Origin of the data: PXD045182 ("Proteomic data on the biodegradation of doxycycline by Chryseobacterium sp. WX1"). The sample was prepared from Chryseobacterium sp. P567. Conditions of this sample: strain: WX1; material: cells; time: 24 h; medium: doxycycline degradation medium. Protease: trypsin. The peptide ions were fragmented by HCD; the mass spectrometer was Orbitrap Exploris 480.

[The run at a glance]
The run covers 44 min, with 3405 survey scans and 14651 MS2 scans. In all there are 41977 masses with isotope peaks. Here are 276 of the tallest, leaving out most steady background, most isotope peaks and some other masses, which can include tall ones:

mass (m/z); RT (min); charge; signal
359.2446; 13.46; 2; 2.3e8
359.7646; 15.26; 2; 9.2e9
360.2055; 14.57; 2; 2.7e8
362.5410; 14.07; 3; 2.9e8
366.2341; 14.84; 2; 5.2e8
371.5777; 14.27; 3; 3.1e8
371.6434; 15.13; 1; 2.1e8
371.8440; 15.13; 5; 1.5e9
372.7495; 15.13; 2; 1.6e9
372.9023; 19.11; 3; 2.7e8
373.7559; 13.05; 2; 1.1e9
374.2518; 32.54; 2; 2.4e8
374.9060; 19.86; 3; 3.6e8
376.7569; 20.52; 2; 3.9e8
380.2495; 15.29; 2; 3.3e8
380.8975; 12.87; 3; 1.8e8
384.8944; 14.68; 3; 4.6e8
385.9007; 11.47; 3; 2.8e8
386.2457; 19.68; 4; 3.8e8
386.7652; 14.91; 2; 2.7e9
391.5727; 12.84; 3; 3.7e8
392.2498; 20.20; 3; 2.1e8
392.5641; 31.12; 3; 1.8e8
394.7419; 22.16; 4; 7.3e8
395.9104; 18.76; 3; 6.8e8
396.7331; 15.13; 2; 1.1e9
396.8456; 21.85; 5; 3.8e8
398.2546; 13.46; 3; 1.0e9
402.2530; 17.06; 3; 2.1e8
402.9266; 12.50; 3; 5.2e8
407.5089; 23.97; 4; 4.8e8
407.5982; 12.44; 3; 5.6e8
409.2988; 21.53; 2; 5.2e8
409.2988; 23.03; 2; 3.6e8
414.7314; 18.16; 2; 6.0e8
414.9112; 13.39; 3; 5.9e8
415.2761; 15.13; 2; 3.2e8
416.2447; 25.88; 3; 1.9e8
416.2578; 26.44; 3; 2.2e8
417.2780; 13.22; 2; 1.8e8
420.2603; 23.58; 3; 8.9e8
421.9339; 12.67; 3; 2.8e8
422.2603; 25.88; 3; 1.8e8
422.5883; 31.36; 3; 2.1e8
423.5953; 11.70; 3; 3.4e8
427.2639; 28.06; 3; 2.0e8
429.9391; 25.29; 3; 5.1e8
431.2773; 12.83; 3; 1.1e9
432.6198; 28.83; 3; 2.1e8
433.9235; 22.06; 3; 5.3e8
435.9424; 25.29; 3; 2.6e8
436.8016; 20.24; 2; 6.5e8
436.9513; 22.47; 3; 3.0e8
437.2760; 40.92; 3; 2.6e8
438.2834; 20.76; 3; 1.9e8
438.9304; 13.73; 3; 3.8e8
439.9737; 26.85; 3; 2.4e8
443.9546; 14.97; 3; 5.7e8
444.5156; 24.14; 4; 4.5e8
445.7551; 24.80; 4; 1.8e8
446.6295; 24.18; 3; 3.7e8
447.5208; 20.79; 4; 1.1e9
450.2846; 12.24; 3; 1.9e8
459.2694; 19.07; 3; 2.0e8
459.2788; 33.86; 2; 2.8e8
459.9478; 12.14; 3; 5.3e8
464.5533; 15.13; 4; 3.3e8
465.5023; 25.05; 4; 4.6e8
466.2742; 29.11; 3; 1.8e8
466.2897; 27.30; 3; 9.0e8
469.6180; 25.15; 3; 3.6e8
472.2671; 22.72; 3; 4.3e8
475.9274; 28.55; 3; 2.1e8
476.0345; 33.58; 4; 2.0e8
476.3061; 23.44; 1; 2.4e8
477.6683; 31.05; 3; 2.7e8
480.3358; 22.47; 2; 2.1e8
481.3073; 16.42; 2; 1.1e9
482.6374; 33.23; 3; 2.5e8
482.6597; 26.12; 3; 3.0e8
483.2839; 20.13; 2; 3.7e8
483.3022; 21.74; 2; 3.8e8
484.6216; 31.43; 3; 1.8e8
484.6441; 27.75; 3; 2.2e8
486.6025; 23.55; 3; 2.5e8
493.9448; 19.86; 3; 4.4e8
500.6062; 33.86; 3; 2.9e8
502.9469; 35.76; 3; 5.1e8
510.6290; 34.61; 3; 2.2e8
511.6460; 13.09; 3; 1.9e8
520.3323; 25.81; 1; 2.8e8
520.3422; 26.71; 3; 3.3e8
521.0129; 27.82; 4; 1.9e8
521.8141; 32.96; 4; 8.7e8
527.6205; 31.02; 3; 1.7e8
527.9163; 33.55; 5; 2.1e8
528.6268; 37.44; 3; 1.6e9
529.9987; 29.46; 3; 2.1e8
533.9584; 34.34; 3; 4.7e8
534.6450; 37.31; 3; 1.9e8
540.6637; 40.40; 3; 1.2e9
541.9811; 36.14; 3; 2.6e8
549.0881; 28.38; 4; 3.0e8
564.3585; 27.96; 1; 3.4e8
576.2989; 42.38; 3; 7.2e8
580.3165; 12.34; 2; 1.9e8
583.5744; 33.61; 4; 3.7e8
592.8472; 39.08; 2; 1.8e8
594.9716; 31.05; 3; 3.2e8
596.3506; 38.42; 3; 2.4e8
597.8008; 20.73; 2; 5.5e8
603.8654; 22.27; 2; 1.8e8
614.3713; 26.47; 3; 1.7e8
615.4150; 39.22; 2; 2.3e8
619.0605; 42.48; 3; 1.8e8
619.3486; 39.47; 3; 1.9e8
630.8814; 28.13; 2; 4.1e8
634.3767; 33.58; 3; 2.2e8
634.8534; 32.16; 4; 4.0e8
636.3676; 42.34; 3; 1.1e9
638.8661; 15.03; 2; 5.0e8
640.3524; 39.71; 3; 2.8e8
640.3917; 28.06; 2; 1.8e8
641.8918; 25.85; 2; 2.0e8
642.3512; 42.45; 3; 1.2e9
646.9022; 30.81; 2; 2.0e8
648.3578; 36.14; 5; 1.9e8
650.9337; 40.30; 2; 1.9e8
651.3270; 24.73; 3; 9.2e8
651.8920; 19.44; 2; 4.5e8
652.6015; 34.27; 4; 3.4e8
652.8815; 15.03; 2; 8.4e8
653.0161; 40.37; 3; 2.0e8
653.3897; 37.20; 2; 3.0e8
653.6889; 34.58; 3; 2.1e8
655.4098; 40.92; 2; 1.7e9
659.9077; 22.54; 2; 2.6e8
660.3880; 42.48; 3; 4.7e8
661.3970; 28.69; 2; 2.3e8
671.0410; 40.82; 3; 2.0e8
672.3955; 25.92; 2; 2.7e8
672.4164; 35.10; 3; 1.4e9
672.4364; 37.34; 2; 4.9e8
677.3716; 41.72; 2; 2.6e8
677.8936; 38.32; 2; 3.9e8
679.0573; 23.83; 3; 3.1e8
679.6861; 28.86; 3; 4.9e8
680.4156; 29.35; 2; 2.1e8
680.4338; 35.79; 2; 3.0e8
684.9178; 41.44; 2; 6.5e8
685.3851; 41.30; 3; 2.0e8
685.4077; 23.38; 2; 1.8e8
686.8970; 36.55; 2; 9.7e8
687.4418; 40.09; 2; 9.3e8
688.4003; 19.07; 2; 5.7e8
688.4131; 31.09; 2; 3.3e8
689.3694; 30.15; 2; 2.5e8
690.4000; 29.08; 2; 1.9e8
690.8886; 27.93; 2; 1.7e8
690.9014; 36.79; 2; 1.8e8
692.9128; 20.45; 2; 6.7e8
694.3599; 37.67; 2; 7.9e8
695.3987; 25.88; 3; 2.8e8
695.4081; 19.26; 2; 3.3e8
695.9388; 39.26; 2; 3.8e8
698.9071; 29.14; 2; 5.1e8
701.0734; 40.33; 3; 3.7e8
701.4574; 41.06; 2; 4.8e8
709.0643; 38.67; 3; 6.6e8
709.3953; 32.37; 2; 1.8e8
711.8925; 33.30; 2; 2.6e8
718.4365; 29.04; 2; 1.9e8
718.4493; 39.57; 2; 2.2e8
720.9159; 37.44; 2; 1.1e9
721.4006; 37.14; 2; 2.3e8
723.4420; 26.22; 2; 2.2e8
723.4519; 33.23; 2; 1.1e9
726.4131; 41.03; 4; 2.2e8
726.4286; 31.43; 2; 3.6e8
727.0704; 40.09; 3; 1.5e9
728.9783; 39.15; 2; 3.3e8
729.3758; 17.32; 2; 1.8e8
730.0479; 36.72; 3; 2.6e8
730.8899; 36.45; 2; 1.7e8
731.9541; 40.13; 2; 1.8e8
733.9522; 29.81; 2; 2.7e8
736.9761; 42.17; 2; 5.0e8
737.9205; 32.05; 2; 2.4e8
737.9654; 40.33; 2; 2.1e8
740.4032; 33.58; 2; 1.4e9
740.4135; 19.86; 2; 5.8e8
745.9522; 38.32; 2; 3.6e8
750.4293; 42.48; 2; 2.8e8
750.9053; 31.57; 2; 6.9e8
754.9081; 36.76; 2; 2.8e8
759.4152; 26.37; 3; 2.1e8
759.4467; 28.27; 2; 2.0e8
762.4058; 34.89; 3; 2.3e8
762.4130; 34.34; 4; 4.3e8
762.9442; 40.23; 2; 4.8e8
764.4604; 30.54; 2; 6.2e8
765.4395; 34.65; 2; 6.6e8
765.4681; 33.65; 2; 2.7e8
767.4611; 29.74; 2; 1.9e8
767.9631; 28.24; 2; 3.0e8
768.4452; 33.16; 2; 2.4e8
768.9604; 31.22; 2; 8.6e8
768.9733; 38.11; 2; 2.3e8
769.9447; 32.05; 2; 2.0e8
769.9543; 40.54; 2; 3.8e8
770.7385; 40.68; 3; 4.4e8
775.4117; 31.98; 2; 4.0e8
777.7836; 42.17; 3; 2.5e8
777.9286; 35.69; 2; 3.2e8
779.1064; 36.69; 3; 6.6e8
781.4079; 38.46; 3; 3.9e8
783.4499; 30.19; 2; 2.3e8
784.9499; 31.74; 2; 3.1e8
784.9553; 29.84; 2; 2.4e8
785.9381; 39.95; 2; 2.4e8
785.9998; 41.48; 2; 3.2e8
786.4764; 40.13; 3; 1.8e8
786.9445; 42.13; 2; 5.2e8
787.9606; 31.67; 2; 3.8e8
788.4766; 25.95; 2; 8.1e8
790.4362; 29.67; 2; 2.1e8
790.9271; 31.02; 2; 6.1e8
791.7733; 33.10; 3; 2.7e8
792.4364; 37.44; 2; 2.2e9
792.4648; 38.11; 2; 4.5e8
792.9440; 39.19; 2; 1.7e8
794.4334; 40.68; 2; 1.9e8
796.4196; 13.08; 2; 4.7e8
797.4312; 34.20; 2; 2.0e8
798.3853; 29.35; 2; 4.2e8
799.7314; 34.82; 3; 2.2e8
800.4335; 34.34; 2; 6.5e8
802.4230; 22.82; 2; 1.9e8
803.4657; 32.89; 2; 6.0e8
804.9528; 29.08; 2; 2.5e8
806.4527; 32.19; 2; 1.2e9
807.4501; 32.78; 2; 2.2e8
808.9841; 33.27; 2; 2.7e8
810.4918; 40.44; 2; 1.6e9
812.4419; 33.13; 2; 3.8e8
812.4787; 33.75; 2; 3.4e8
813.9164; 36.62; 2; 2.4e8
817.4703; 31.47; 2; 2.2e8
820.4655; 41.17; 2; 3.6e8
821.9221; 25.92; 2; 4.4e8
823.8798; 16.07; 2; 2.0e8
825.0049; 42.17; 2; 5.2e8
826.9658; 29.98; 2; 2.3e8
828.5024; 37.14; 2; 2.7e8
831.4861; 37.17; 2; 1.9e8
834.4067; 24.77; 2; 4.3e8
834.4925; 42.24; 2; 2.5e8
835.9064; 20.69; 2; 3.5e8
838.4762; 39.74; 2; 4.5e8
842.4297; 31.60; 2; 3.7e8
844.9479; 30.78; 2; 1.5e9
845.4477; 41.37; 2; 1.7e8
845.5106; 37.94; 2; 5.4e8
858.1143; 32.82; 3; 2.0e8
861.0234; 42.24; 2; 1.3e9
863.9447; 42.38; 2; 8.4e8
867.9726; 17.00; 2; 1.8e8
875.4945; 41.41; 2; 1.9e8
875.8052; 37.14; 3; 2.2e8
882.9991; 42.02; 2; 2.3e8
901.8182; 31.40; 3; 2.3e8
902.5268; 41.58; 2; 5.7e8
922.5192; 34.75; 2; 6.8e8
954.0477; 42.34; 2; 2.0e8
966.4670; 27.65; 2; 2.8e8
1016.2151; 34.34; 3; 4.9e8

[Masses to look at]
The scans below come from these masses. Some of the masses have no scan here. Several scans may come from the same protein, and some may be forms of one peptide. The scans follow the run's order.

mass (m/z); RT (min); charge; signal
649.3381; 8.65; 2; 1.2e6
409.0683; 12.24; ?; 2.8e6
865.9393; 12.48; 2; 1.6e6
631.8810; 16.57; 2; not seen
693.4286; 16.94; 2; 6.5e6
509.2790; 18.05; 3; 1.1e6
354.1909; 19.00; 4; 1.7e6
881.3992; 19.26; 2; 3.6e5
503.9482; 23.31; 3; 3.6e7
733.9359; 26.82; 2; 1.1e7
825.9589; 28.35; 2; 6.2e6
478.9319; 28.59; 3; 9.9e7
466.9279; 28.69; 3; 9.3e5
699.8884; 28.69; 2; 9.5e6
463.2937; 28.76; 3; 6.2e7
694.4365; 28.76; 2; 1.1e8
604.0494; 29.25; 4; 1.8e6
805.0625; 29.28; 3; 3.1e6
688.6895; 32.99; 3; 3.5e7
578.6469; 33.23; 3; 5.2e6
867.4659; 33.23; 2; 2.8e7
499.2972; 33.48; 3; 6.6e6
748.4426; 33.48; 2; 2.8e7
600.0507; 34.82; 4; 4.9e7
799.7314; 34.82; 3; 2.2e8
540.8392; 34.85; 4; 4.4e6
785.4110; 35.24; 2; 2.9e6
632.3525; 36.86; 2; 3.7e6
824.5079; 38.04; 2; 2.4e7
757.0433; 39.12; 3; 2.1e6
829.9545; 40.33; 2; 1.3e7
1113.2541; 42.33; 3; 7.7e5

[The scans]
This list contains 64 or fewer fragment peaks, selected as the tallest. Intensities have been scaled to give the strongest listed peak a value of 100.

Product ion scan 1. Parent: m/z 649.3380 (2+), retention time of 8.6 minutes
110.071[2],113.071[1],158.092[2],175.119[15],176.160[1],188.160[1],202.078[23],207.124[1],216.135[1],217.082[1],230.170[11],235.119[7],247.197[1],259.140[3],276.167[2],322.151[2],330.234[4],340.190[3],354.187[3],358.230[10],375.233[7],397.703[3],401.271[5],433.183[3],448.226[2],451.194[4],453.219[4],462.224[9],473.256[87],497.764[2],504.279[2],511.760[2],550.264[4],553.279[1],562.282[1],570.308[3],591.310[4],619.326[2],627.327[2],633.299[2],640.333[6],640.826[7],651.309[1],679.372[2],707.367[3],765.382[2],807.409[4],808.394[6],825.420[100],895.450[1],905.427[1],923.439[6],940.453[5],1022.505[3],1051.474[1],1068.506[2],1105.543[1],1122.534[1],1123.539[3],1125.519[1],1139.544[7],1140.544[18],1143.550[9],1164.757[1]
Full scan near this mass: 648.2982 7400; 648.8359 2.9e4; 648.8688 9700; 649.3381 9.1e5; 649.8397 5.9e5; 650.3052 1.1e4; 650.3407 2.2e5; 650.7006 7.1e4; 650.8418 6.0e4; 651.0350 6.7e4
Putative peptide: (+229.16)-QDPHSEVTR, 99%
Peak assignments: {"immonium H": 110.071, "y1-17": 158.092, "y1": 175.119, "int. PH-28": 207.124, "int. SE": 217.082, "intact tag": 230.170, "int. PH": 235.119, "y2-17": 259.140, "y2": 276.167, "int. PHS": 322.151, "a1": 330.234, "b4(2+)": 354.187, "b1": 358.230, "y3": 375.233, "b5(2+)": 397.703, "int. PHSE": 451.194, "b6-18(2+)": 453.219, "b6(2+)": 462.224, "b2": 473.256, "y4": 504.279, "b7(2+)": 511.760, "int. PHSEV": 550.264, "b3-17": 553.279, "b8(2+)": 562.282, "b3": 570.308, "y5": 591.310, "p-18(2+)": 640.333, "p-17(2+)": 640.826, "int. PHSEVT": 651.309, "a4": 679.372, "b4": 707.367, "y7-18": 807.409, "y7-17": 808.394, "y7": 825.420, "a6": 895.450, "b6-18": 905.427, "b6": 923.439, "y8": 940.453, "b7": 1022.505, "b8-18": 1105.543}

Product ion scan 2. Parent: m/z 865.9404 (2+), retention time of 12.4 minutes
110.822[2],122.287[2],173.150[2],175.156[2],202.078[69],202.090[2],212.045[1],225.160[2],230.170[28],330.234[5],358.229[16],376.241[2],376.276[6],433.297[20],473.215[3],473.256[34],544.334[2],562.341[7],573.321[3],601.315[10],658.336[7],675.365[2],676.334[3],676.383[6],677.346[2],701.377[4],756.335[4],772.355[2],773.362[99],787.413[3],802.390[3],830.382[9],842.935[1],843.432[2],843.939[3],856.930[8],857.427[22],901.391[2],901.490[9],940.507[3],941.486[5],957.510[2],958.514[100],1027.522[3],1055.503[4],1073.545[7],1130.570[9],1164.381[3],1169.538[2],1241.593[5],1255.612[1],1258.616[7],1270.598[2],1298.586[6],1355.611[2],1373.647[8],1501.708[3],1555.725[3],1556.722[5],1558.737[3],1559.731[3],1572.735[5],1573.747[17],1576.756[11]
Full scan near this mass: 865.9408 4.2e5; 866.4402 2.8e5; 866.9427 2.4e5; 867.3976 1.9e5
Putative peptide: (+229.16)-QDQGN(+0.98)GPQNEGK(+229.16), 99%
Peak assignments: {"intact tag": 230.170, "a1": 330.234, "b1": 358.229, "y1": 376.276, "y2": 433.297, "b2": 473.256, "y3-18": 544.334, "y3": 562.341, "a3": 573.321, "b3": 601.315, "b4": 658.336, "y4": 676.383, "b5-17": 756.335, "b5": 773.362, "y5-17": 787.413, "a6": 802.390, "b6": 830.382, "p-18(2+)": 856.930, "p-17(2+)": 857.427, "y6": 901.490, "y7-18": 940.507, "y7-17": 941.486, "y7": 958.514, "b8": 1055.503, "y8": 1073.545, "y9": 1130.570, "b9": 1169.538, "y10-17": 1241.593, "y10": 1258.616, "b10": 1298.586, "b11": 1355.611, "y11": 1373.647}

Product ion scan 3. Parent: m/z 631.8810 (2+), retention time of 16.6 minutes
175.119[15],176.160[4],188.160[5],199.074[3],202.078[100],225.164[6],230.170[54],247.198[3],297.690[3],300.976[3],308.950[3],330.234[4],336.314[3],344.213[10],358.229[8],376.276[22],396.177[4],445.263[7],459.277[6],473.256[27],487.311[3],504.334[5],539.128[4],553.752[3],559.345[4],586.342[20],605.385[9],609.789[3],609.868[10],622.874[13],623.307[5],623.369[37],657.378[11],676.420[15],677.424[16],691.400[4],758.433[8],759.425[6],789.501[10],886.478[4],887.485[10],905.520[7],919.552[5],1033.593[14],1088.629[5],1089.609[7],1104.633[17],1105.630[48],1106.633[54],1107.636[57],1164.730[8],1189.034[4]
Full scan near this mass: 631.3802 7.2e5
Putative peptide: (+229.16)-NEIATQK(+229.16) selected as M+1, 99%
Peak assignments: {"intact tag": 230.170, "b1": 344.213, "y1": 376.276, "a2": 445.263, "b2": 473.256, "y2-17": 487.311, "y2": 504.334, "b3": 586.342, "y3": 605.385, "p-17(2+)": 622.874, "b4": 657.378, "y4": 676.420, "y4 iso1": 677.424, "b5": 758.433, "y5": 789.501, "b6": 886.478, "b6 iso1": 887.485}

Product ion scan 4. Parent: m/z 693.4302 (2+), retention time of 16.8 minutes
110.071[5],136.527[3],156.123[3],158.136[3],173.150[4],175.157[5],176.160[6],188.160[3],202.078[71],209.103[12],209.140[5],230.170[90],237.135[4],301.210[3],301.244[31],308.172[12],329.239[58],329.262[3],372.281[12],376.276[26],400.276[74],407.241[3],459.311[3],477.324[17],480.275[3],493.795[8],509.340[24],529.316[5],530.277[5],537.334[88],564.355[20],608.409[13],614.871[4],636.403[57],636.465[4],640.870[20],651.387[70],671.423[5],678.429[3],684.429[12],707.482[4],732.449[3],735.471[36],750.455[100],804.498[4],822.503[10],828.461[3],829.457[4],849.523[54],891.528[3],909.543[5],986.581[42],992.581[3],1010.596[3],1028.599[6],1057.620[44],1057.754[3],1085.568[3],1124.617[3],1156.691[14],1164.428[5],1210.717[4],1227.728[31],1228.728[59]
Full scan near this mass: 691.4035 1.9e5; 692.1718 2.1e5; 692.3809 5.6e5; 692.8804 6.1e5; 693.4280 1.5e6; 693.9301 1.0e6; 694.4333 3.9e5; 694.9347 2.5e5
Putative peptide: (+229.16)-VAHVVSSTK(+229.16), 99%
Peak assignments: {"immonium H": 110.071, "int. AH": 209.103, "int. HV-28": 209.140, "intact tag": 230.170, "int. HV": 237.135, "a1": 301.244, "int. AHV": 308.172, "b1": 329.239, "a2": 372.281, "y1": 376.276, "b2": 400.276, "int. AHVV": 407.241, "y2-18": 459.311, "y2": 477.324, "y7(2+)": 493.795, "a3": 509.340, "y8(2+)": 529.316, "b3": 537.334, "y3": 564.355, "a4": 608.409, "b4": 636.403, "y4": 651.387, "p-18(2+)": 684.429, "a5": 707.482, "y5-18": 732.449, "b5": 735.471, "y5": 750.455, "b6-18": 804.498, "b6": 822.503, "y6": 849.523, "b7-18": 891.528, "b7": 909.543, "y7": 986.581, "b8-18": 992.581, "y8": 1057.620}

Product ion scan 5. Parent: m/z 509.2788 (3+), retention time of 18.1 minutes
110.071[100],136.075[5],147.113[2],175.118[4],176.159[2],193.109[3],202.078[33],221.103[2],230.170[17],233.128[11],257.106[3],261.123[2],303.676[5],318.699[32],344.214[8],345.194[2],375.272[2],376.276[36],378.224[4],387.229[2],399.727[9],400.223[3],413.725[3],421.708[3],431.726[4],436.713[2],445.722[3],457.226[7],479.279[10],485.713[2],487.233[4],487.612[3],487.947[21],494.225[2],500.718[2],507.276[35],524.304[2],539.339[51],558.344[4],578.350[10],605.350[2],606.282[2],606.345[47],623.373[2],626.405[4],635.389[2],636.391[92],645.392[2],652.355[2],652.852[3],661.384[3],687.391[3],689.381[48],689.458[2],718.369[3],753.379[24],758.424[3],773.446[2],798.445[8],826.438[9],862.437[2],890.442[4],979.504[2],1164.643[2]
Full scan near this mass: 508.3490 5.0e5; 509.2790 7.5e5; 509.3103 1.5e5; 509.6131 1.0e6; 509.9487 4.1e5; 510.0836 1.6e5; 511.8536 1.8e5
Putative peptide: (+229.16)-NYVM(+15.99)HPYK(+229.16), 99%
Peak assignments: {"immonium H": 110.071, "immonium Y": 136.075, "intact tag": 230.170, "int. PY-28": 233.128, "int. PY": 261.123, "y3(2+)": 318.699, "b1": 344.214, "y1": 376.276, "y4(2+)": 387.229, "b5(2+)": 445.722, "a2": 479.279, "p-64(3+)": 487.947, "b2": 507.276, "y2": 539.339, "a3": 578.350, "b3": 606.345, "y3": 636.391, "b4-64": 689.381, "b4": 753.379, "y4": 773.446, "b5-64": 826.438, "b5": 890.442}

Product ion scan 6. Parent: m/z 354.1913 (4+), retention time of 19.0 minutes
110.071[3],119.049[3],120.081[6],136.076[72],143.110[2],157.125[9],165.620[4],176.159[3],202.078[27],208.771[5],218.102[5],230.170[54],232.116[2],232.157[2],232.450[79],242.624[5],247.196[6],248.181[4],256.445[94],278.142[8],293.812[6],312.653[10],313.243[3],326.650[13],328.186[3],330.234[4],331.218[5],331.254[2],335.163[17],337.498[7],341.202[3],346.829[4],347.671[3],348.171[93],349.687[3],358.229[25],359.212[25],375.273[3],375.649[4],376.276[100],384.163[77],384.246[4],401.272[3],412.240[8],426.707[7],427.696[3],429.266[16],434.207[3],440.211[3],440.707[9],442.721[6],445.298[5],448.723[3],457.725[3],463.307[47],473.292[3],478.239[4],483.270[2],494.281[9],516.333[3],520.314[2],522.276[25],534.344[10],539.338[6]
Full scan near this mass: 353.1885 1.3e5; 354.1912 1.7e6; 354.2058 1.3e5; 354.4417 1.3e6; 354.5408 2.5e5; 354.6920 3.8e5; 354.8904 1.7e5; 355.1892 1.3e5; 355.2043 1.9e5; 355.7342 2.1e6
Putative peptide: unassigned

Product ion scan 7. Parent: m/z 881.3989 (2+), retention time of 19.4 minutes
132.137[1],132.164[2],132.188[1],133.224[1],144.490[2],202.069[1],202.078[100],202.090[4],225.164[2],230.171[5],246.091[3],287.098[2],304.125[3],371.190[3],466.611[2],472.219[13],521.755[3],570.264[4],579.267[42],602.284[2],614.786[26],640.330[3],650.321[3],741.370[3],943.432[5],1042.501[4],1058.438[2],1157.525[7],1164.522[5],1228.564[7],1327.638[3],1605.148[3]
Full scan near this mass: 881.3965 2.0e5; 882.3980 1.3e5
Putative peptide: (+229.16)-SGHETSDVDAVMNGN, 99%
Peak assignments: {"intact tag": 230.171, "int. MN": 246.091, "y3-17": 287.098, "y3": 304.125, "b7(2+)": 472.219, "b8(2+)": 521.755, "b9-18(2+)": 570.264, "b9(2+)": 579.267, "b10(2+)": 614.786, "b4": 640.330, "b5": 741.370, "b7": 943.432, "b8": 1042.501, "b9": 1157.525, "b10": 1228.564, "b11": 1327.638}

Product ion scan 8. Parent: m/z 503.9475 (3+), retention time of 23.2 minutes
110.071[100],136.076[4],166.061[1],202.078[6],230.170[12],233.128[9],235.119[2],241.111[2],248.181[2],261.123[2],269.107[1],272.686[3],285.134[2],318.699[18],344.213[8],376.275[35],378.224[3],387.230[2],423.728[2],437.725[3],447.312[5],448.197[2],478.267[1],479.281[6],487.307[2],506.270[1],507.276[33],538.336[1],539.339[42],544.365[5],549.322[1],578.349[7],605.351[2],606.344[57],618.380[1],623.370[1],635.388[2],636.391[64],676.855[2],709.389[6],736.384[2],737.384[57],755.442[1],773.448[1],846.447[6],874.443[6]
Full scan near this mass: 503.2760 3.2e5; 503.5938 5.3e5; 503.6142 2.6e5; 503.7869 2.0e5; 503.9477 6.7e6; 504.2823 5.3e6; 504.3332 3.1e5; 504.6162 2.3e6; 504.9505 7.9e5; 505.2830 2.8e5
Compared with scan 5, the neutral mass is about 15.99 Da lighter. The peaks in common include that scan's b2, b3, y1, y2, y3, y3(2+), y4 and y4(2+). Moved by the same mass, divided by the ion's charge: that scan's b4 to 737.384, b5 to 874.443, b5(2+) to 437.725.
Putative peptide: (+229.16)-NYVMHPYK(+229.16), 99%
Peak assignments: {"immonium H": 110.071, "immonium Y": 136.076, "intact tag": 230.170, "int. PY-28": 233.128, "int. HP": 235.119, "int. MH-28": 241.111, "int. PY": 261.123, "int. MH": 269.107, "y3(2+)": 318.699, "b1": 344.213, "y1": 376.275, "y4(2+)": 387.230, "b5(2+)": 437.725, "a2": 479.281, "b2": 507.276, "y2": 539.339, "a3": 578.349, "b3": 606.344, "y3-18": 618.380, "y3": 636.391, "a4": 709.389, "b4": 737.384, "y4-18": 755.442, "y4": 773.448, "a5": 846.447, "b5": 874.443}

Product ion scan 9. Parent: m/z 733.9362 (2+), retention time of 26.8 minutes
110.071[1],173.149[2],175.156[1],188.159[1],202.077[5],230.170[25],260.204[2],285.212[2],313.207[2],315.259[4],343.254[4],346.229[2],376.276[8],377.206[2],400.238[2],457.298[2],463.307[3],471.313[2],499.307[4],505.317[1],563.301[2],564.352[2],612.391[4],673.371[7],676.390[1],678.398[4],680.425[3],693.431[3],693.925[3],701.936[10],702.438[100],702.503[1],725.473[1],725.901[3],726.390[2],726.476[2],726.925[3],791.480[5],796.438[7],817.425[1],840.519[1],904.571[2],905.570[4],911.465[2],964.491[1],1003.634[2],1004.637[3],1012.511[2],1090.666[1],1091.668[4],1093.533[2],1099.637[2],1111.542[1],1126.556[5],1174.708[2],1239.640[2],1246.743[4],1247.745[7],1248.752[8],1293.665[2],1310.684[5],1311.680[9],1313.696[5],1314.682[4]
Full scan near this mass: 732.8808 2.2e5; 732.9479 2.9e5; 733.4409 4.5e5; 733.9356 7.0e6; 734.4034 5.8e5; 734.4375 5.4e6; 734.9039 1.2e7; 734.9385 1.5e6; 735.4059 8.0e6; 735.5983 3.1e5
Putative peptide: (+229.16)-M(+15.99)SVILNTSK(+229.16), 90%
Peak assignments: {"intact tag": 230.170, "y1": 376.276, "b1": 377.206, "b2-64": 400.238, "y2": 463.307, "b3-64": 499.307, "b3": 563.301, "y3": 564.352, "b4-64": 612.391, "b4": 676.390, "y4": 678.398, "p-64(2+)": 701.936, "b5-64": 725.473, "y5": 791.480, "y6": 904.571, "y7": 1003.634, "y8": 1090.666}
Probable co-eluting peptide: (+229.16)-INTDGSFEK(+229.16) (2+, m/z 734.91): b2 457.298, y2 505.317, b4 673.371, y5 796.438, b6 817.425, y6 911.465, b7 964.491, y7 1012.511, b8 1093.533, y8 1126.556

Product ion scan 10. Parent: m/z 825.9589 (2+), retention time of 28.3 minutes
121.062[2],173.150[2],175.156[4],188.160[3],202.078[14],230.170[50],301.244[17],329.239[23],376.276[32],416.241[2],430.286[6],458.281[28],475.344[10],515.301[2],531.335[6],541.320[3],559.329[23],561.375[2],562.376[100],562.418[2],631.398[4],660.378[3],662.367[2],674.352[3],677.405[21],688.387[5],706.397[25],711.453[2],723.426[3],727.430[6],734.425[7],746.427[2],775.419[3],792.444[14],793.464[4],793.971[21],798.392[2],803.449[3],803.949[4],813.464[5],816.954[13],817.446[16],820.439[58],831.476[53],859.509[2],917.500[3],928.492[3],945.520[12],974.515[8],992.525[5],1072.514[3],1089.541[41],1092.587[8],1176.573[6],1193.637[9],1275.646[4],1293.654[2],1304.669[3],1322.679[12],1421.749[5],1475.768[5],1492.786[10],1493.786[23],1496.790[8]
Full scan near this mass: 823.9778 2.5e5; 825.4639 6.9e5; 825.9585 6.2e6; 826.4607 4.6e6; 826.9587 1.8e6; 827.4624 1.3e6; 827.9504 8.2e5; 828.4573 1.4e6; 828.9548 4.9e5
Putative peptide: (+229.16)-VETFNPGN(+0.98)SVK(+229.16), 99%
Peak assignments: {"intact tag": 230.170, "a1": 301.244, "b1": 329.239, "y1": 376.276, "y6(2+)": 416.241, "a2": 430.286, "b2": 458.281, "y2": 475.344, "a3": 531.335, "b3-18": 541.320, "b3": 559.329, "y3": 562.376, "y4-17": 660.378, "y4": 677.405, "b4-18": 688.387, "b4": 706.397, "y5": 734.425, "a5": 792.444, "y6-18": 813.464, "p-18(2+)": 816.954, "p-17(2+)": 817.446, "b5": 820.439, "y6": 831.476, "b6": 917.500, "y7-17": 928.492, "y7": 945.520, "b7": 974.515, "b8-17": 1072.514, "b8": 1089.541, "y8": 1092.587, "b9": 1176.573, "y9": 1193.637, "b10": 1275.646, "y10-18": 1304.669, "y10": 1322.679}

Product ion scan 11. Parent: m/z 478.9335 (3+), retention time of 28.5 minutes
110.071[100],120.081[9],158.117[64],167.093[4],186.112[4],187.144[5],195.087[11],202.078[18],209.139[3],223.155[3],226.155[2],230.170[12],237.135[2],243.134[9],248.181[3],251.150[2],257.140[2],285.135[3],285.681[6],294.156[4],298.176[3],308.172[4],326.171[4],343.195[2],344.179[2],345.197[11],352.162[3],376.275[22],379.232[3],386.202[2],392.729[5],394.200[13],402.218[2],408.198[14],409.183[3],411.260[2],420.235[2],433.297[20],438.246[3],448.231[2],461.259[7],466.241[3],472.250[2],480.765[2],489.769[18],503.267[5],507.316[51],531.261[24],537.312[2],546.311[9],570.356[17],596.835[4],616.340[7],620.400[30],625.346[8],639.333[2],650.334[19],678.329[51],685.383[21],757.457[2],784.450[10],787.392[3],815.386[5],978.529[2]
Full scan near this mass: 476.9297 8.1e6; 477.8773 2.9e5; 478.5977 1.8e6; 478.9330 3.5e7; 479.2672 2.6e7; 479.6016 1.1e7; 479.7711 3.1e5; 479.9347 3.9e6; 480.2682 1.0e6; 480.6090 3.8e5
Putative peptide: (+229.16)-N(+0.98)GEFHIMK(+229.16), 99%
Peak assignments: {"immonium H": 110.071, "immonium F": 120.081, "int. HI-28": 223.155, "intact tag": 230.170, "int. HI": 251.150, "int. FH-28": 257.140, "int. FH": 285.135, "b1": 345.197, "y1": 376.275, "y4(2+)": 379.232, "b2": 402.218, "b5(2+)": 408.198, "a3": 503.267, "y2": 507.316, "b3": 531.261, "y3": 620.400, "a4": 650.334, "b4": 678.329, "y4": 757.457, "a5": 787.392, "b5": 815.386}

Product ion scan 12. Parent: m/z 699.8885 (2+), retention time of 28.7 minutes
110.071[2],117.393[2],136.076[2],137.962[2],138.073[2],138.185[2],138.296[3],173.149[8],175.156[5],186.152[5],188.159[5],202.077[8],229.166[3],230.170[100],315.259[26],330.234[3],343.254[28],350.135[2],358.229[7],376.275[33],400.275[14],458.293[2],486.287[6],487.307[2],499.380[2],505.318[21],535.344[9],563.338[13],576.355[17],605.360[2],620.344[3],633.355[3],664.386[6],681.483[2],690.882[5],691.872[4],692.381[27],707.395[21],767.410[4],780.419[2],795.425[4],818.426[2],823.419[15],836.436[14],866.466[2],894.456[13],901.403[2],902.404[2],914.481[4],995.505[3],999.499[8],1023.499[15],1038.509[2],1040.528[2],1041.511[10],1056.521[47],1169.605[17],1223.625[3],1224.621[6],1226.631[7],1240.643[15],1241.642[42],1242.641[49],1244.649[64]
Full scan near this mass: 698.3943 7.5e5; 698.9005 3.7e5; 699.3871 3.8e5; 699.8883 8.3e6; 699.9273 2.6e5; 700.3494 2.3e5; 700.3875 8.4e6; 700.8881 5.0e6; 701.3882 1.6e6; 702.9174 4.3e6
Putative peptide: (+229.16)-IGYEMAEK(+229.16), 99%
Peak assignments: {"immonium Y": 136.076, "intact tag": 230.170, "a1": 315.259, "b1": 343.254, "int. GYE": 350.135, "y1": 376.275, "b2": 400.275, "y2-18": 487.307, "y2": 505.318, "a3": 535.344, "b3": 563.338, "y3": 576.355, "a4": 664.386, "p-18(2+)": 690.882, "b4": 692.381, "y4": 707.395, "a5": 795.425, "y5-18": 818.426, "b5": 823.419, "y5": 836.436, "a6": 866.466, "b6": 894.456, "a7": 995.505, "y6": 999.499, "b7": 1023.499, "y7-18": 1038.509, "y7": 1056.521}

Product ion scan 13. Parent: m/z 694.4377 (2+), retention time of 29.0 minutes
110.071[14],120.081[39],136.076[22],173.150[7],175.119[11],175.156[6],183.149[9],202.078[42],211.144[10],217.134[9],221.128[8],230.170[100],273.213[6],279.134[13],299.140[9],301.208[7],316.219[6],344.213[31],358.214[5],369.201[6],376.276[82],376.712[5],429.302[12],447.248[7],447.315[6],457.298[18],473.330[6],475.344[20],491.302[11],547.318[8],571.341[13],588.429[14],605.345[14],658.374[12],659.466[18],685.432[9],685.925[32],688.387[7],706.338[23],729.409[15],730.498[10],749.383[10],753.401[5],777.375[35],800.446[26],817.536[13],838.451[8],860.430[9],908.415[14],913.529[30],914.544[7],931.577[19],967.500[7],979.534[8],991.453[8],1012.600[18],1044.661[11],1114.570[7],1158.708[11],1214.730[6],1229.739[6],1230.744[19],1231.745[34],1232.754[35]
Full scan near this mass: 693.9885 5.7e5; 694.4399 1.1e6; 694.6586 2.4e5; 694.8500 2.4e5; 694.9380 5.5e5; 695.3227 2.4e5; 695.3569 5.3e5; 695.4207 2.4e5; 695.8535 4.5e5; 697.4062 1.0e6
Putative peptide: (+229.16)-NLNSAALVK(+229.16), 99%
Peak assignments: {"intact tag": 230.170, "a1": 316.219, "b1": 344.213, "y1": 376.276, "a2": 429.302, "b2": 457.298, "y2": 475.344, "b3": 571.341, "y3": 588.429, "b4": 658.374, "y4": 659.466, "p-18(2+)": 685.432, "p-17(2+)": 685.925, "b5": 729.409, "y5": 730.498, "b6": 800.446, "y6": 817.536, "b7": 913.529, "y7-17": 914.544, "y7": 931.577, "b8": 1012.600, "y8": 1044.661}

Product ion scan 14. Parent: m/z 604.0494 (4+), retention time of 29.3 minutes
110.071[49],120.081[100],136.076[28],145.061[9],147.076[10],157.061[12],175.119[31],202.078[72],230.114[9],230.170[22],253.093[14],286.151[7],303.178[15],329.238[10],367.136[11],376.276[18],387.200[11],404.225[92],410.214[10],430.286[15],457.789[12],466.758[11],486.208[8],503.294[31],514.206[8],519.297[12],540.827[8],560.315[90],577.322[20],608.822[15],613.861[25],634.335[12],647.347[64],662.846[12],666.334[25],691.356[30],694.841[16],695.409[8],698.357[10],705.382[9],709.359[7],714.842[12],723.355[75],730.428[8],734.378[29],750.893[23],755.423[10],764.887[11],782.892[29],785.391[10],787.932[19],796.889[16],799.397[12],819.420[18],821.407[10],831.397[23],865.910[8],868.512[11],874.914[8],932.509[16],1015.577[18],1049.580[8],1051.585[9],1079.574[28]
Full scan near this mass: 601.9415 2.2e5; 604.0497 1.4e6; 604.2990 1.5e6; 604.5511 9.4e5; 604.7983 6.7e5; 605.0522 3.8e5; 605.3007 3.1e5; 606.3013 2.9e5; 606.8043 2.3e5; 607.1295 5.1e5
Putative peptide: (+229.16)-VTM(+15.99)QNLFHDGGFSSSGVTQR, 99%
Peak assignments: {"immonium H": 110.071, "immonium F": 120.081, "int. SG": 145.061, "y1": 175.119, "int. TQ": 230.114, "intact tag": 230.170, "int. HD": 253.093, "y2-17": 286.151, "y2": 303.178, "b1": 329.238, "int. HDGG": 367.136, "y3-17": 387.200, "y3": 404.225, "b2": 430.286, "y4": 503.294, "y5": 560.315, "b3": 577.322, "b8(2+)": 608.822, "y6": 647.347, "b9(2+)": 666.334, "b10(2+)": 694.841, "b4": 705.382, "b11-17(2+)": 714.842, "b11(2+)": 723.355, "y7": 734.378, "b5-64": 755.423, "b12(2+)": 796.889, "b5": 819.420, "y8": 821.407, "b13-18(2+)": 831.397, "b6-64": 868.512, "b14-18(2+)": 874.914, "b6": 932.509, "b7-64": 1015.577, "a7": 1051.585, "b7": 1079.574}

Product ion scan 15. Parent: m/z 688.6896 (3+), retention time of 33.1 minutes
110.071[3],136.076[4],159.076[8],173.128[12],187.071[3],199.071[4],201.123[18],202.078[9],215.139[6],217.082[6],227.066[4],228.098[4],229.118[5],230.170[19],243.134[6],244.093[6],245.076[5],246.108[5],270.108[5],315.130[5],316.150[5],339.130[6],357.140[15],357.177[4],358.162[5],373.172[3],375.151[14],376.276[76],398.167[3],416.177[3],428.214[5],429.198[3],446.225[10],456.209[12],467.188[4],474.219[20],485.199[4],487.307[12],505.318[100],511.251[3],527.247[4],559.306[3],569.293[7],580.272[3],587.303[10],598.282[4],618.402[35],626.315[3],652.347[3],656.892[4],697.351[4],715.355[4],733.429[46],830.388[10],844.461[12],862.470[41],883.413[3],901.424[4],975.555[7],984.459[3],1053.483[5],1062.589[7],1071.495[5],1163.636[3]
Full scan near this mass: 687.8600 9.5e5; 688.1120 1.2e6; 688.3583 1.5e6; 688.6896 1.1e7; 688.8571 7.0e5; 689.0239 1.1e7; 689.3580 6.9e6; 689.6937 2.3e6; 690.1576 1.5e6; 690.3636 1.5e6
Putative peptide: TGSEVIGADATSIEDLEK(+229.16), 99%
Peak assignments: {"b2": 159.076, "int. SI-28": 173.128, "int. AD": 187.071, "int. SE-18": 199.071, "int. SI": 201.123, "int. IE-28": 215.139, "int. SE": 217.082, "int. ED-18": 227.066, "b3-18": 228.098, "int. EV": 229.118, "intact tag": 230.170, "int. IE": 243.134, "int. GAD": 244.093, "int. ED": 245.076, "b3": 246.108, "int. GADA": 315.130, "int. SEV": 316.150, "b4-18": 357.140, "int. IGAD": 357.177, "int. IED": 358.162, "int. GSEV": 373.172, "b4": 375.151, "y1": 376.276, "a5": 446.225, "b5-18": 456.209, "b5": 474.219, "y2-18": 487.307, "y2": 505.318, "a6": 559.306, "b6-18": 569.293, "b6": 587.303, "y3": 618.402, "b7-18": 626.315, "b8-18": 697.351, "b8": 715.355, "y4": 733.429, "b9": 830.388, "y5-18": 844.461, "y5": 862.470, "b10-18": 883.413, "b10": 901.424, "y6": 975.555, "b11-18": 984.459, "y7": 1062.589, "b12-18": 1071.495, "y8": 1163.636}

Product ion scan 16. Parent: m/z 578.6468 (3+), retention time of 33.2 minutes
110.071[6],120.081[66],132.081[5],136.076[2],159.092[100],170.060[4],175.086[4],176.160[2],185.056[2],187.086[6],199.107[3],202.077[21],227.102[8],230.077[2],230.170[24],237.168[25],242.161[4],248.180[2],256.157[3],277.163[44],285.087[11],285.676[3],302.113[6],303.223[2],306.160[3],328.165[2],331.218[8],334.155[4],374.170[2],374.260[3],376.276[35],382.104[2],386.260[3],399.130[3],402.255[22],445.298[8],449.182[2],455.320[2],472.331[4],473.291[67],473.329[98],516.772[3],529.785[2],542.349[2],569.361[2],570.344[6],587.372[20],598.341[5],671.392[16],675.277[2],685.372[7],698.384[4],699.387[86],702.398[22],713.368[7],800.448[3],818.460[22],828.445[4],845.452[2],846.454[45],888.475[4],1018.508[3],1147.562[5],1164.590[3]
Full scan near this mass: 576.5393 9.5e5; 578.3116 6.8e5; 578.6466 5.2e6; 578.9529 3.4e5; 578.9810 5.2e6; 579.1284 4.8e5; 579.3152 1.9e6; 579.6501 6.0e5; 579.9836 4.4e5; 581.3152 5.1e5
Putative peptide: (+229.16)-TAAPEFWDNPK(+229.16), 99%
Peak assignments: {"immonium F": 120.081, "immonium W": 159.092, "int. PE-28": 199.107, "int. PE": 227.102, "int. DN": 230.077, "intact tag": 230.170, "y2(2+)": 237.168, "y3-17(2+)": 285.676, "int. WD": 302.113, "a1": 303.223, "int. FW-28": 306.160, "b1": 331.218, "int. FW": 334.155, "int. PEF": 374.170, "a2": 374.260, "y1": 376.276, "b2": 402.255, "a3": 445.298, "int. FWD": 449.182, "y2-18": 455.320, "b3": 473.291, "y2": 473.329, "a4": 542.349, "y3-18": 569.361, "b4": 570.344, "y3": 587.372, "a5": 671.392, "int. PEFWD": 675.277, "y4-17": 685.372, "b5": 699.387, "y4": 702.398, "a6": 818.460, "b6-18": 828.445, "b6": 846.454, "y5": 888.475, "b8": 1147.562, "y7": 1164.590}

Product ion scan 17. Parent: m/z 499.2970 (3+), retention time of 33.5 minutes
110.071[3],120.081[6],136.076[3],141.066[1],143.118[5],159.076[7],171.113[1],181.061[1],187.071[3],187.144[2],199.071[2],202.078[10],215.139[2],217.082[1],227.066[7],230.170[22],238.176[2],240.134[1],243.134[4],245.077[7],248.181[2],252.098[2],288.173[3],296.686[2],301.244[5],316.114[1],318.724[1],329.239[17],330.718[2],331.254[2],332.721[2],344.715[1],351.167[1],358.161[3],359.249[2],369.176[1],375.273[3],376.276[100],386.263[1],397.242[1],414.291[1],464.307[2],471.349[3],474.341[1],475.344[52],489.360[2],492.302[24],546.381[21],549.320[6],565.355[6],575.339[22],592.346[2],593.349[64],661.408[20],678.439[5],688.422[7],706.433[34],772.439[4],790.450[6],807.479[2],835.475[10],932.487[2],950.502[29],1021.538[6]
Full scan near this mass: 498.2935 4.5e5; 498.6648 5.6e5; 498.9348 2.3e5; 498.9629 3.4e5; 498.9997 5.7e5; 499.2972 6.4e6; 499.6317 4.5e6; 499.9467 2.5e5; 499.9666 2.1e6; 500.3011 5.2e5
Putative peptide: (+229.16)-VYTLEDAVK(+229.16), 99%
Peak assignments: {"immonium Y": 136.076, "int. AV-28": 143.118, "int. DA-28": 159.076, "int. AV": 171.113, "int. DA": 187.071, "int. TL-28": 187.144, "int. TL": 215.139, "int. ED-28": 217.082, "int. ED-18": 227.066, "intact tag": 230.170, "y2(2+)": 238.176, "int. LE": 243.134, "int. ED": 245.077, "a1": 301.244, "int. EDA": 316.114, "b1": 329.239, "int. LED": 358.161, "y1-17": 359.249, "y1": 376.276, "a2": 464.307, "y2": 475.344, "b2": 492.302, "y3": 546.381, "a3": 565.355, "b3-18": 575.339, "b3": 593.349, "y4": 661.408, "a4": 678.439, "b4-18": 688.422, "b4": 706.433, "y5-18": 772.439, "y5": 790.450, "a5": 807.479, "b5": 835.475, "b6-18": 932.487, "b6": 950.502, "b7": 1021.538}

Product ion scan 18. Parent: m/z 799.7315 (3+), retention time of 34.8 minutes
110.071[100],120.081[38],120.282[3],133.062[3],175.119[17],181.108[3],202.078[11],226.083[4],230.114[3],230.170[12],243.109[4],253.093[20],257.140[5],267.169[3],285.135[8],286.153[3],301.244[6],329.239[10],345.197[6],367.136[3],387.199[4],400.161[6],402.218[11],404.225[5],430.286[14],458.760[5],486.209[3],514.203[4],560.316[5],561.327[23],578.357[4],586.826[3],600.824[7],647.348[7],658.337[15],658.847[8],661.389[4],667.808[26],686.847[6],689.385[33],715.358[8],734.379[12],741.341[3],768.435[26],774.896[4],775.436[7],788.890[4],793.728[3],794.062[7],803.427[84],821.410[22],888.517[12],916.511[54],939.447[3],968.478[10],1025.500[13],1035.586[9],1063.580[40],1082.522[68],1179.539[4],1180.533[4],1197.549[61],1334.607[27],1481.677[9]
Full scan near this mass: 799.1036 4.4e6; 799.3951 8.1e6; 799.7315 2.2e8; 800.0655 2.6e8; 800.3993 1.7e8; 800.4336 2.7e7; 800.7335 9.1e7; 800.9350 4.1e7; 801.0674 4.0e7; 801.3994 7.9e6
Relative to scan 14, this peptide measures about 16.00 Da lighter. Shared peaks include that scan's b1, b2, y1, y3, y5, y6, y7 and y8. Moved by the same mass: that scan's b3 to 561.327, b4 to 689.385, b5 to 803.427, b6 to 916.511, b7 to 1063.580.
Putative peptide: (+229.16)-VTMQNLFHDGGFSSSGVTQR, 99%
Peak assignments: {"immonium H": 110.071, "immonium F": 120.081, "y1": 175.119, "int. TQ": 230.114, "intact tag": 230.170, "int. QN": 243.109, "int. HD": 253.093, "int. FH-28": 257.140, "int. FH": 285.135, "y2-17": 286.153, "a1": 301.244, "b1": 329.239, "int. HDGG": 367.136, "y3-17": 387.199, "int. FHD": 400.161, "y3": 404.225, "b2": 430.286, "y5": 560.316, "b3": 561.327, "b8(2+)": 600.824, "y6": 647.348, "b9(2+)": 658.337, "a4": 661.389, "y13(2+)": 667.808, "b10(2+)": 686.847, "b4": 689.385, "b11(2+)": 715.358, "y7": 734.379, "y14(2+)": 741.341, "a5": 775.436, "b12(2+)": 788.890, "p-18(3+)": 793.728, "p-17(3+)": 794.062, "b5": 803.427, "y8": 821.410, "a6": 888.517, "b6": 916.511, "b16-17(2+)": 939.447, "y9": 968.478, "y10": 1025.500, "a7": 1035.586, "b7": 1063.580, "y11": 1082.522, "y12-18": 1179.539, "y12-17": 1180.533, "y12": 1197.549, "y13": 1334.607, "y14": 1481.677}

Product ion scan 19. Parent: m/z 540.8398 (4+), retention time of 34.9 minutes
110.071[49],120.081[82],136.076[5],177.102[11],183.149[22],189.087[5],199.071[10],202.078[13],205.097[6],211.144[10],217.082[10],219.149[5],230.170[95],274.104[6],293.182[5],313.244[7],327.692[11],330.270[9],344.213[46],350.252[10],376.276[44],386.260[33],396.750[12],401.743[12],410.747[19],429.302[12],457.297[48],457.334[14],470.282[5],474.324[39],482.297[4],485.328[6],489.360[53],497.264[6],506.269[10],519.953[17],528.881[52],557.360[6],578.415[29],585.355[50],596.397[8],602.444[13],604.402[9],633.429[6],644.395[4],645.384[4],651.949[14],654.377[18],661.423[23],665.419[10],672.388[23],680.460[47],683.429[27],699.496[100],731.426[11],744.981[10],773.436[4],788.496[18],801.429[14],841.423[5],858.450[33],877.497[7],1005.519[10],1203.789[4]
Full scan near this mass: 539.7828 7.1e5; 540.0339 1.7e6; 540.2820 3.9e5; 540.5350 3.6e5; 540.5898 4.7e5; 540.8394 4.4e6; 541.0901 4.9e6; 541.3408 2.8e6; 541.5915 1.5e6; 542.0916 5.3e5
Putative peptide: (+229.16)-NLQSEGFVK(+229.16)PIIK(+229.16), 99%
Peak assignments: {"immonium F": 120.081, "int. GF-28": 177.102, "int. PI-28": 183.149, "int. SE-28": 189.087, "int. SE-18": 199.071, "int. GF": 205.097, "int. PI": 211.144, "int. SE": 217.082, "intact tag": 230.170, "int. SEG": 274.104, "b1": 344.213, "y4(2+)": 350.252, "y1": 376.276, "a2": 429.302, "b2": 457.297, "int. VK(+229.16)": 457.334, "y2": 489.360, "y5(2+)": 528.881, "a3": 557.360, "y6(2+)": 578.415, "b3": 585.355, "y3": 602.444, "int. FVK(+229.16)": 604.402, "a4": 644.395, "y7(2+)": 651.949, "b4-18": 654.377, "int. GFVK(+229.16)": 661.423, "b4": 672.388, "y8(2+)": 680.460, "y4": 699.496, "b9(2+)": 731.426, "y9(2+)": 744.981, "a5": 773.436, "y10(2+)": 788.496, "b5": 801.429, "b6-17": 841.423, "b6": 858.450, "b7": 1005.519}

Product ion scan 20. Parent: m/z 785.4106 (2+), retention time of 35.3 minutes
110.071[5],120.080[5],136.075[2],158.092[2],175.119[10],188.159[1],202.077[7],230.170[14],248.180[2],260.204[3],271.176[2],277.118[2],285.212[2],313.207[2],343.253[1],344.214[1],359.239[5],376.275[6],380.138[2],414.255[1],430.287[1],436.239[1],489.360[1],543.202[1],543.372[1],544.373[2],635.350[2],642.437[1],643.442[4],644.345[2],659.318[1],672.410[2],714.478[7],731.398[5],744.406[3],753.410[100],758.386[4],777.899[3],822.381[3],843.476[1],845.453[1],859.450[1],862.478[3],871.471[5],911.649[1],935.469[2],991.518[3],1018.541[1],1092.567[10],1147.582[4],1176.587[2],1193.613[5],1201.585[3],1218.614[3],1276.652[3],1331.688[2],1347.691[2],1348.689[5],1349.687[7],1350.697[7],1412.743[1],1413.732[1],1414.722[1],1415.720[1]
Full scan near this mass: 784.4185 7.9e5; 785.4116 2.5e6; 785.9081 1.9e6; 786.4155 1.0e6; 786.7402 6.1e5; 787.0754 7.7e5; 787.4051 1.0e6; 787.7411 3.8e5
Putative peptide: (+229.16)-M(+15.99)TTENIFEAIR, 99%
Peak assignments: {"immonium F": 120.080, "y1-17": 158.092, "y1": 175.119, "intact tag": 230.170, "y2-17": 271.176, "y3": 359.239, "b2-64": 414.255, "y5": 635.350, "b4-64": 644.345, "p-64(2+)": 753.410, "b5-64": 758.386, "b5": 822.381, "y7-17": 845.453, "y7": 862.478, "b6-64": 871.471, "b6": 935.469, "y8": 991.518, "b7-64": 1018.541, "y9": 1092.567, "b8-64": 1147.582, "y10-17": 1176.587, "y10": 1193.613, "b9-64": 1218.614}

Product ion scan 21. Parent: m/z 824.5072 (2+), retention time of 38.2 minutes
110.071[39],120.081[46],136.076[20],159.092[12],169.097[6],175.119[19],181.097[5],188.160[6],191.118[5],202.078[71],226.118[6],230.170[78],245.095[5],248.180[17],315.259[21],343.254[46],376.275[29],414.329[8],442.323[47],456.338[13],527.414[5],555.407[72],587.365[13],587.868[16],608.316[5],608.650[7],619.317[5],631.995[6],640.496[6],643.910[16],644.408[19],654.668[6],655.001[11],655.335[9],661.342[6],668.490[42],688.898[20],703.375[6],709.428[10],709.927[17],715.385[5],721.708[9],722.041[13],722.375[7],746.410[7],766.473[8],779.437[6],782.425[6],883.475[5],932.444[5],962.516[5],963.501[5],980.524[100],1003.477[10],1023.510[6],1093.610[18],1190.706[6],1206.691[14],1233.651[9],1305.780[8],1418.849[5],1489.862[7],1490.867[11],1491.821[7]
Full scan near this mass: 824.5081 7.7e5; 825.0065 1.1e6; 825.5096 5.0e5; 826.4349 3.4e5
Putative peptide: (+229.16)-LVIIPTYNEK(+229.16), 99%
Peak assignments: {"immonium Y": 136.076, "intact tag": 230.170, "a1": 315.259, "b1": 343.254, "y1": 376.275, "a2": 414.329, "b2": 442.323, "a3": 527.414, "b3": 555.407, "a4": 640.496, "b4": 668.490, "y4": 782.425, "y5": 883.475, "y6-18": 962.516, "y6-17": 963.501, "y6": 980.524, "y7": 1093.610, "y8": 1206.691}

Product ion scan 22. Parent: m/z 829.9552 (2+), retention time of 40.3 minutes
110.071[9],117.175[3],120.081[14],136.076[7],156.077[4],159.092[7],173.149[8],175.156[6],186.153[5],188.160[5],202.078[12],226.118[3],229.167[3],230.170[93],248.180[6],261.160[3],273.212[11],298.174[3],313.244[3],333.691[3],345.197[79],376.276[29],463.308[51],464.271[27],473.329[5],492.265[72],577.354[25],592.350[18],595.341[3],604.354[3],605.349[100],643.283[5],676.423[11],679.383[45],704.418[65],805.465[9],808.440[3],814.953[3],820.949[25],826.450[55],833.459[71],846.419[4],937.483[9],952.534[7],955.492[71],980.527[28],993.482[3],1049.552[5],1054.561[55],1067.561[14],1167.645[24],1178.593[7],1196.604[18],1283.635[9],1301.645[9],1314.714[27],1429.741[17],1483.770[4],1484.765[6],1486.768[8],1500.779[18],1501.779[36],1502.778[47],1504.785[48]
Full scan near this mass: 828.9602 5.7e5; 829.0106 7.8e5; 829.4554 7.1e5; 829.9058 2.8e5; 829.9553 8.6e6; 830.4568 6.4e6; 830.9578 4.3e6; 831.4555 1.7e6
Putative peptide: (+229.16)-DFLVEFSESK(+229.16), 99%
Peak assignments: {"immonium F": 120.081, "intact tag": 230.170, "int. FL": 261.160, "b1": 345.197, "y1": 376.276, "y2": 463.308, "a2": 464.271, "b2": 492.265, "a3": 577.354, "y3": 592.350, "b3": 605.349, "a4": 676.423, "y4": 679.383, "b4": 704.418, "a5": 805.465, "y5-18": 808.440, "p-18(2+)": 820.949, "y5": 826.450, "b5": 833.459, "y6-18": 937.483, "a6": 952.534, "y6": 955.492, "b6": 980.527, "b7-18": 1049.552, "y7": 1054.561, "b7": 1067.561, "y8": 1167.645, "b8-18": 1178.593, "b8": 1196.604, "b9": 1283.635, "y9": 1314.714}

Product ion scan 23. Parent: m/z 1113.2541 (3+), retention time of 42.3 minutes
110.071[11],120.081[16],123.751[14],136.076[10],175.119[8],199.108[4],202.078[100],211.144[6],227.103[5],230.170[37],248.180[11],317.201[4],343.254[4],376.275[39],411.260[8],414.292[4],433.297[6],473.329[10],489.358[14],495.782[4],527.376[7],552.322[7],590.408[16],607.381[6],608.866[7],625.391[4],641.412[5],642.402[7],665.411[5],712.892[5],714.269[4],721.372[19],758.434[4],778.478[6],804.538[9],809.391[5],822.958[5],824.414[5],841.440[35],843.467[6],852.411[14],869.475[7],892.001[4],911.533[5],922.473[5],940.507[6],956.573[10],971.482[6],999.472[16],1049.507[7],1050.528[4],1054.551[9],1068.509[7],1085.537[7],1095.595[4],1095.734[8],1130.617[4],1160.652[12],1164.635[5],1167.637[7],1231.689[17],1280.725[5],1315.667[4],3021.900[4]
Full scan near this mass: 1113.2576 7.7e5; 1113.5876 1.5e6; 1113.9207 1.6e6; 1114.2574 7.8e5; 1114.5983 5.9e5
Putative peptide: (+229.16)-AIIN(+0.98)SNLGFAPSNN(+0.98)GENIILNVPPLTEER, 50%; alternatively (+229.16)-AIINSN(+0.98)LGFAPSNN(+0.98)GENIILNVPPLTEER, 15%; alternatively (+229.16)-AIIN(+0.98)SNLGFAPSN(+0.98)NGENIILNVPPLTEER, 10%; alternatively (+229.16)-AIIN(+0.98)SNLGFAPSNNGEN(+0.98)IILNVPPLTEER, 10%; alternatively something else, 15%
Peak assignments (best match): {"immonium F": 120.081, "y1": 175.119, "intact tag": 230.170, "b2": 414.292, "b3": 527.376, "b4": 642.402, "y7-17": 824.414, "y7": 841.440, "b6": 843.467, "y8": 940.507, "b7": 956.573, "y9": 1054.551, "b9": 1160.652, "y10": 1167.637, "b10": 1231.689, "y11": 1280.725}

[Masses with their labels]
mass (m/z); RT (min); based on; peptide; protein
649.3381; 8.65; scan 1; (+229.16)-QDPHSEVTR; Tetratricopeptide repeat protein (A0A411DJ16)
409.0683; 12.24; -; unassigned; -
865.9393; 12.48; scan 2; (+229.16)-QDQGN(+0.98)GPQNEGK(+229.16); Tetratricopeptide repeat protein (A0A411DJ16)
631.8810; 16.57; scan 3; (+229.16)-NEIATQK(+229.16) selected as M+1; mgtA
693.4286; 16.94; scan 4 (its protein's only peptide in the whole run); (+229.16)-VAHVVSSTK(+229.16); Nitronate monooxygenase (A0A411DU54) (rests on one peptide)
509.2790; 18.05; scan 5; (+229.16)-NYVM(+15.99)HPYK(+229.16); prfB
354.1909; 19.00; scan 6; unassigned; -
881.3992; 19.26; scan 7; (+229.16)-SGHETSDVDAVMNGN; prfB
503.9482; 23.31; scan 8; (+229.16)-NYVMHPYK(+229.16); prfB
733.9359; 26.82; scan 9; (+229.16)-M(+15.99)SVILNTSK(+229.16); mgtA
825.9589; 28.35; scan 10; (+229.16)-VETFNPGN(+0.98)SVK(+229.16); Cystathionine beta-synthase (A0A0N0ZVR1)
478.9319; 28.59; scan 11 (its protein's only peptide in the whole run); (+229.16)-N(+0.98)GEFHIMK(+229.16); F0F1 ATP synthase subunit epsilon (A0A411DN04) (rests on one peptide)
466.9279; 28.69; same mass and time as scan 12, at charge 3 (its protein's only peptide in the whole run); (+229.16)-IGYEMAEK(+229.16); Glyoxylate/hydroxypyruvate reductase B (A0A411DMG2) (rests on one peptide)
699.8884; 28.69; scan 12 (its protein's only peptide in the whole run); (+229.16)-IGYEMAEK(+229.16); Glyoxylate/hydroxypyruvate reductase B (A0A411DMG2) (rests on one peptide)
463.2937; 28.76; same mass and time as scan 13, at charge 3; (+229.16)-NLNSAALVK(+229.16); mgtA
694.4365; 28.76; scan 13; (+229.16)-NLNSAALVK(+229.16); mgtA
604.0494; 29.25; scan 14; (+229.16)-VTM(+15.99)QNLFHDGGFSSSGVTQR; Enoyl-[acyl-carrier-protein] reductase [NADH] (A0A1N7KKF4)
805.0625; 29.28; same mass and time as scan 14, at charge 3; (+229.16)-VTM(+15.99)QNLFHDGGFSSSGVTQR; Enoyl-[acyl-carrier-protein] reductase [NADH] (A0A1N7KKF4)
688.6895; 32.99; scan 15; TGSEVIGADATSIEDLEK(+229.16); Enoyl-[acyl-carrier-protein] reductase [NADH] (A0A1N7KKF4)
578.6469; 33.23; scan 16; (+229.16)-TAAPEFWDNPK(+229.16); prfB
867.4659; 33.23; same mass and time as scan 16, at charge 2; (+229.16)-TAAPEFWDNPK(+229.16); prfB
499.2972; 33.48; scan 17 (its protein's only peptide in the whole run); (+229.16)-VYTLEDAVK(+229.16); N-acetylmuramoyl-L-alanine amidase (A0A411DU74) (rests on one peptide)
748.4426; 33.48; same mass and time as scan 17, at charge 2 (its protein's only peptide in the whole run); (+229.16)-VYTLEDAVK(+229.16); N-acetylmuramoyl-L-alanine amidase (A0A411DU74) (rests on one peptide)
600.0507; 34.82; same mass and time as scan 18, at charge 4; (+229.16)-VTMQNLFHDGGFSSSGVTQR; Enoyl-[acyl-carrier-protein] reductase [NADH] (A0A1N7KKF4)
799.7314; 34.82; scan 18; (+229.16)-VTMQNLFHDGGFSSSGVTQR; Enoyl-[acyl-carrier-protein] reductase [NADH] (A0A1N7KKF4)
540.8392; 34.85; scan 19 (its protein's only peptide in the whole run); (+229.16)-NLQSEGFVK(+229.16)PIIK(+229.16); Xylosidase (A0A411DNC6) (rests on one peptide)
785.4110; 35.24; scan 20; (+229.16)-M(+15.99)TTENIFEAIR; Uncharacterized protein (A0A411DIZ5)
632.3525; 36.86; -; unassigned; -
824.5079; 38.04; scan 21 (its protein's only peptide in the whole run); (+229.16)-LVIIPTYNEK(+229.16); Polyprenol monophosphomannose synthase (A0A3G5YWB6) (rests on one peptide)
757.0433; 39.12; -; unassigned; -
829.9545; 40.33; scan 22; (+229.16)-DFLVEFSESK(+229.16); Uncharacterized protein (A0A411DIZ5)
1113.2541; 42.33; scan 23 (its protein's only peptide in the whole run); (+229.16)-AIIN(+0.98)SNLGFAPSNN(+0.98)GENIILNVPPLTEER (site uncertain); frr (rests on one peptide)

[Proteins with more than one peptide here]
- Scans 1 and 2: 2 peptides of Tetratricopeptide repeat protein (EU348_03845, A0A411DJ16, Chryseobacterium indologenes). These scans cover residues 126-134 and 180-191 of its 247 residues.
- Scans 3, 9 and 13: 3 peptides of Magnesium-transporting ATPase, P-type 1 (mgtA, A0AAD0Z0D1, Chryseobacterium indologenes). These scans cover residues 9-17, 55-61 and 432-440 of its 890 residues.
- Scans 5, 7, 8 and 16: 3 peptides of Peptide chain release factor 2 (prfB, A0A411DLD5, Chryseobacterium indologenes). These scans cover residues 37-47, 319-326 and 333-347 of its 370 residues.
- Scans 14, 15 and 18: 2 peptides of Enoyl-[acyl-carrier-protein] reductase [NADH] (CRDW_03280, A0A1N7KKF4, Chryseobacterium gambrini). These scans cover residues 58-75 and 242-261 of its 269 residues.
- Scans 20 and 22: 2 peptides of Uncharacterized protein (EU348_03280, A0A411DIZ5, Chryseobacterium indologenes). These scans cover residues 1-11 and 96-105 of its 237 residues.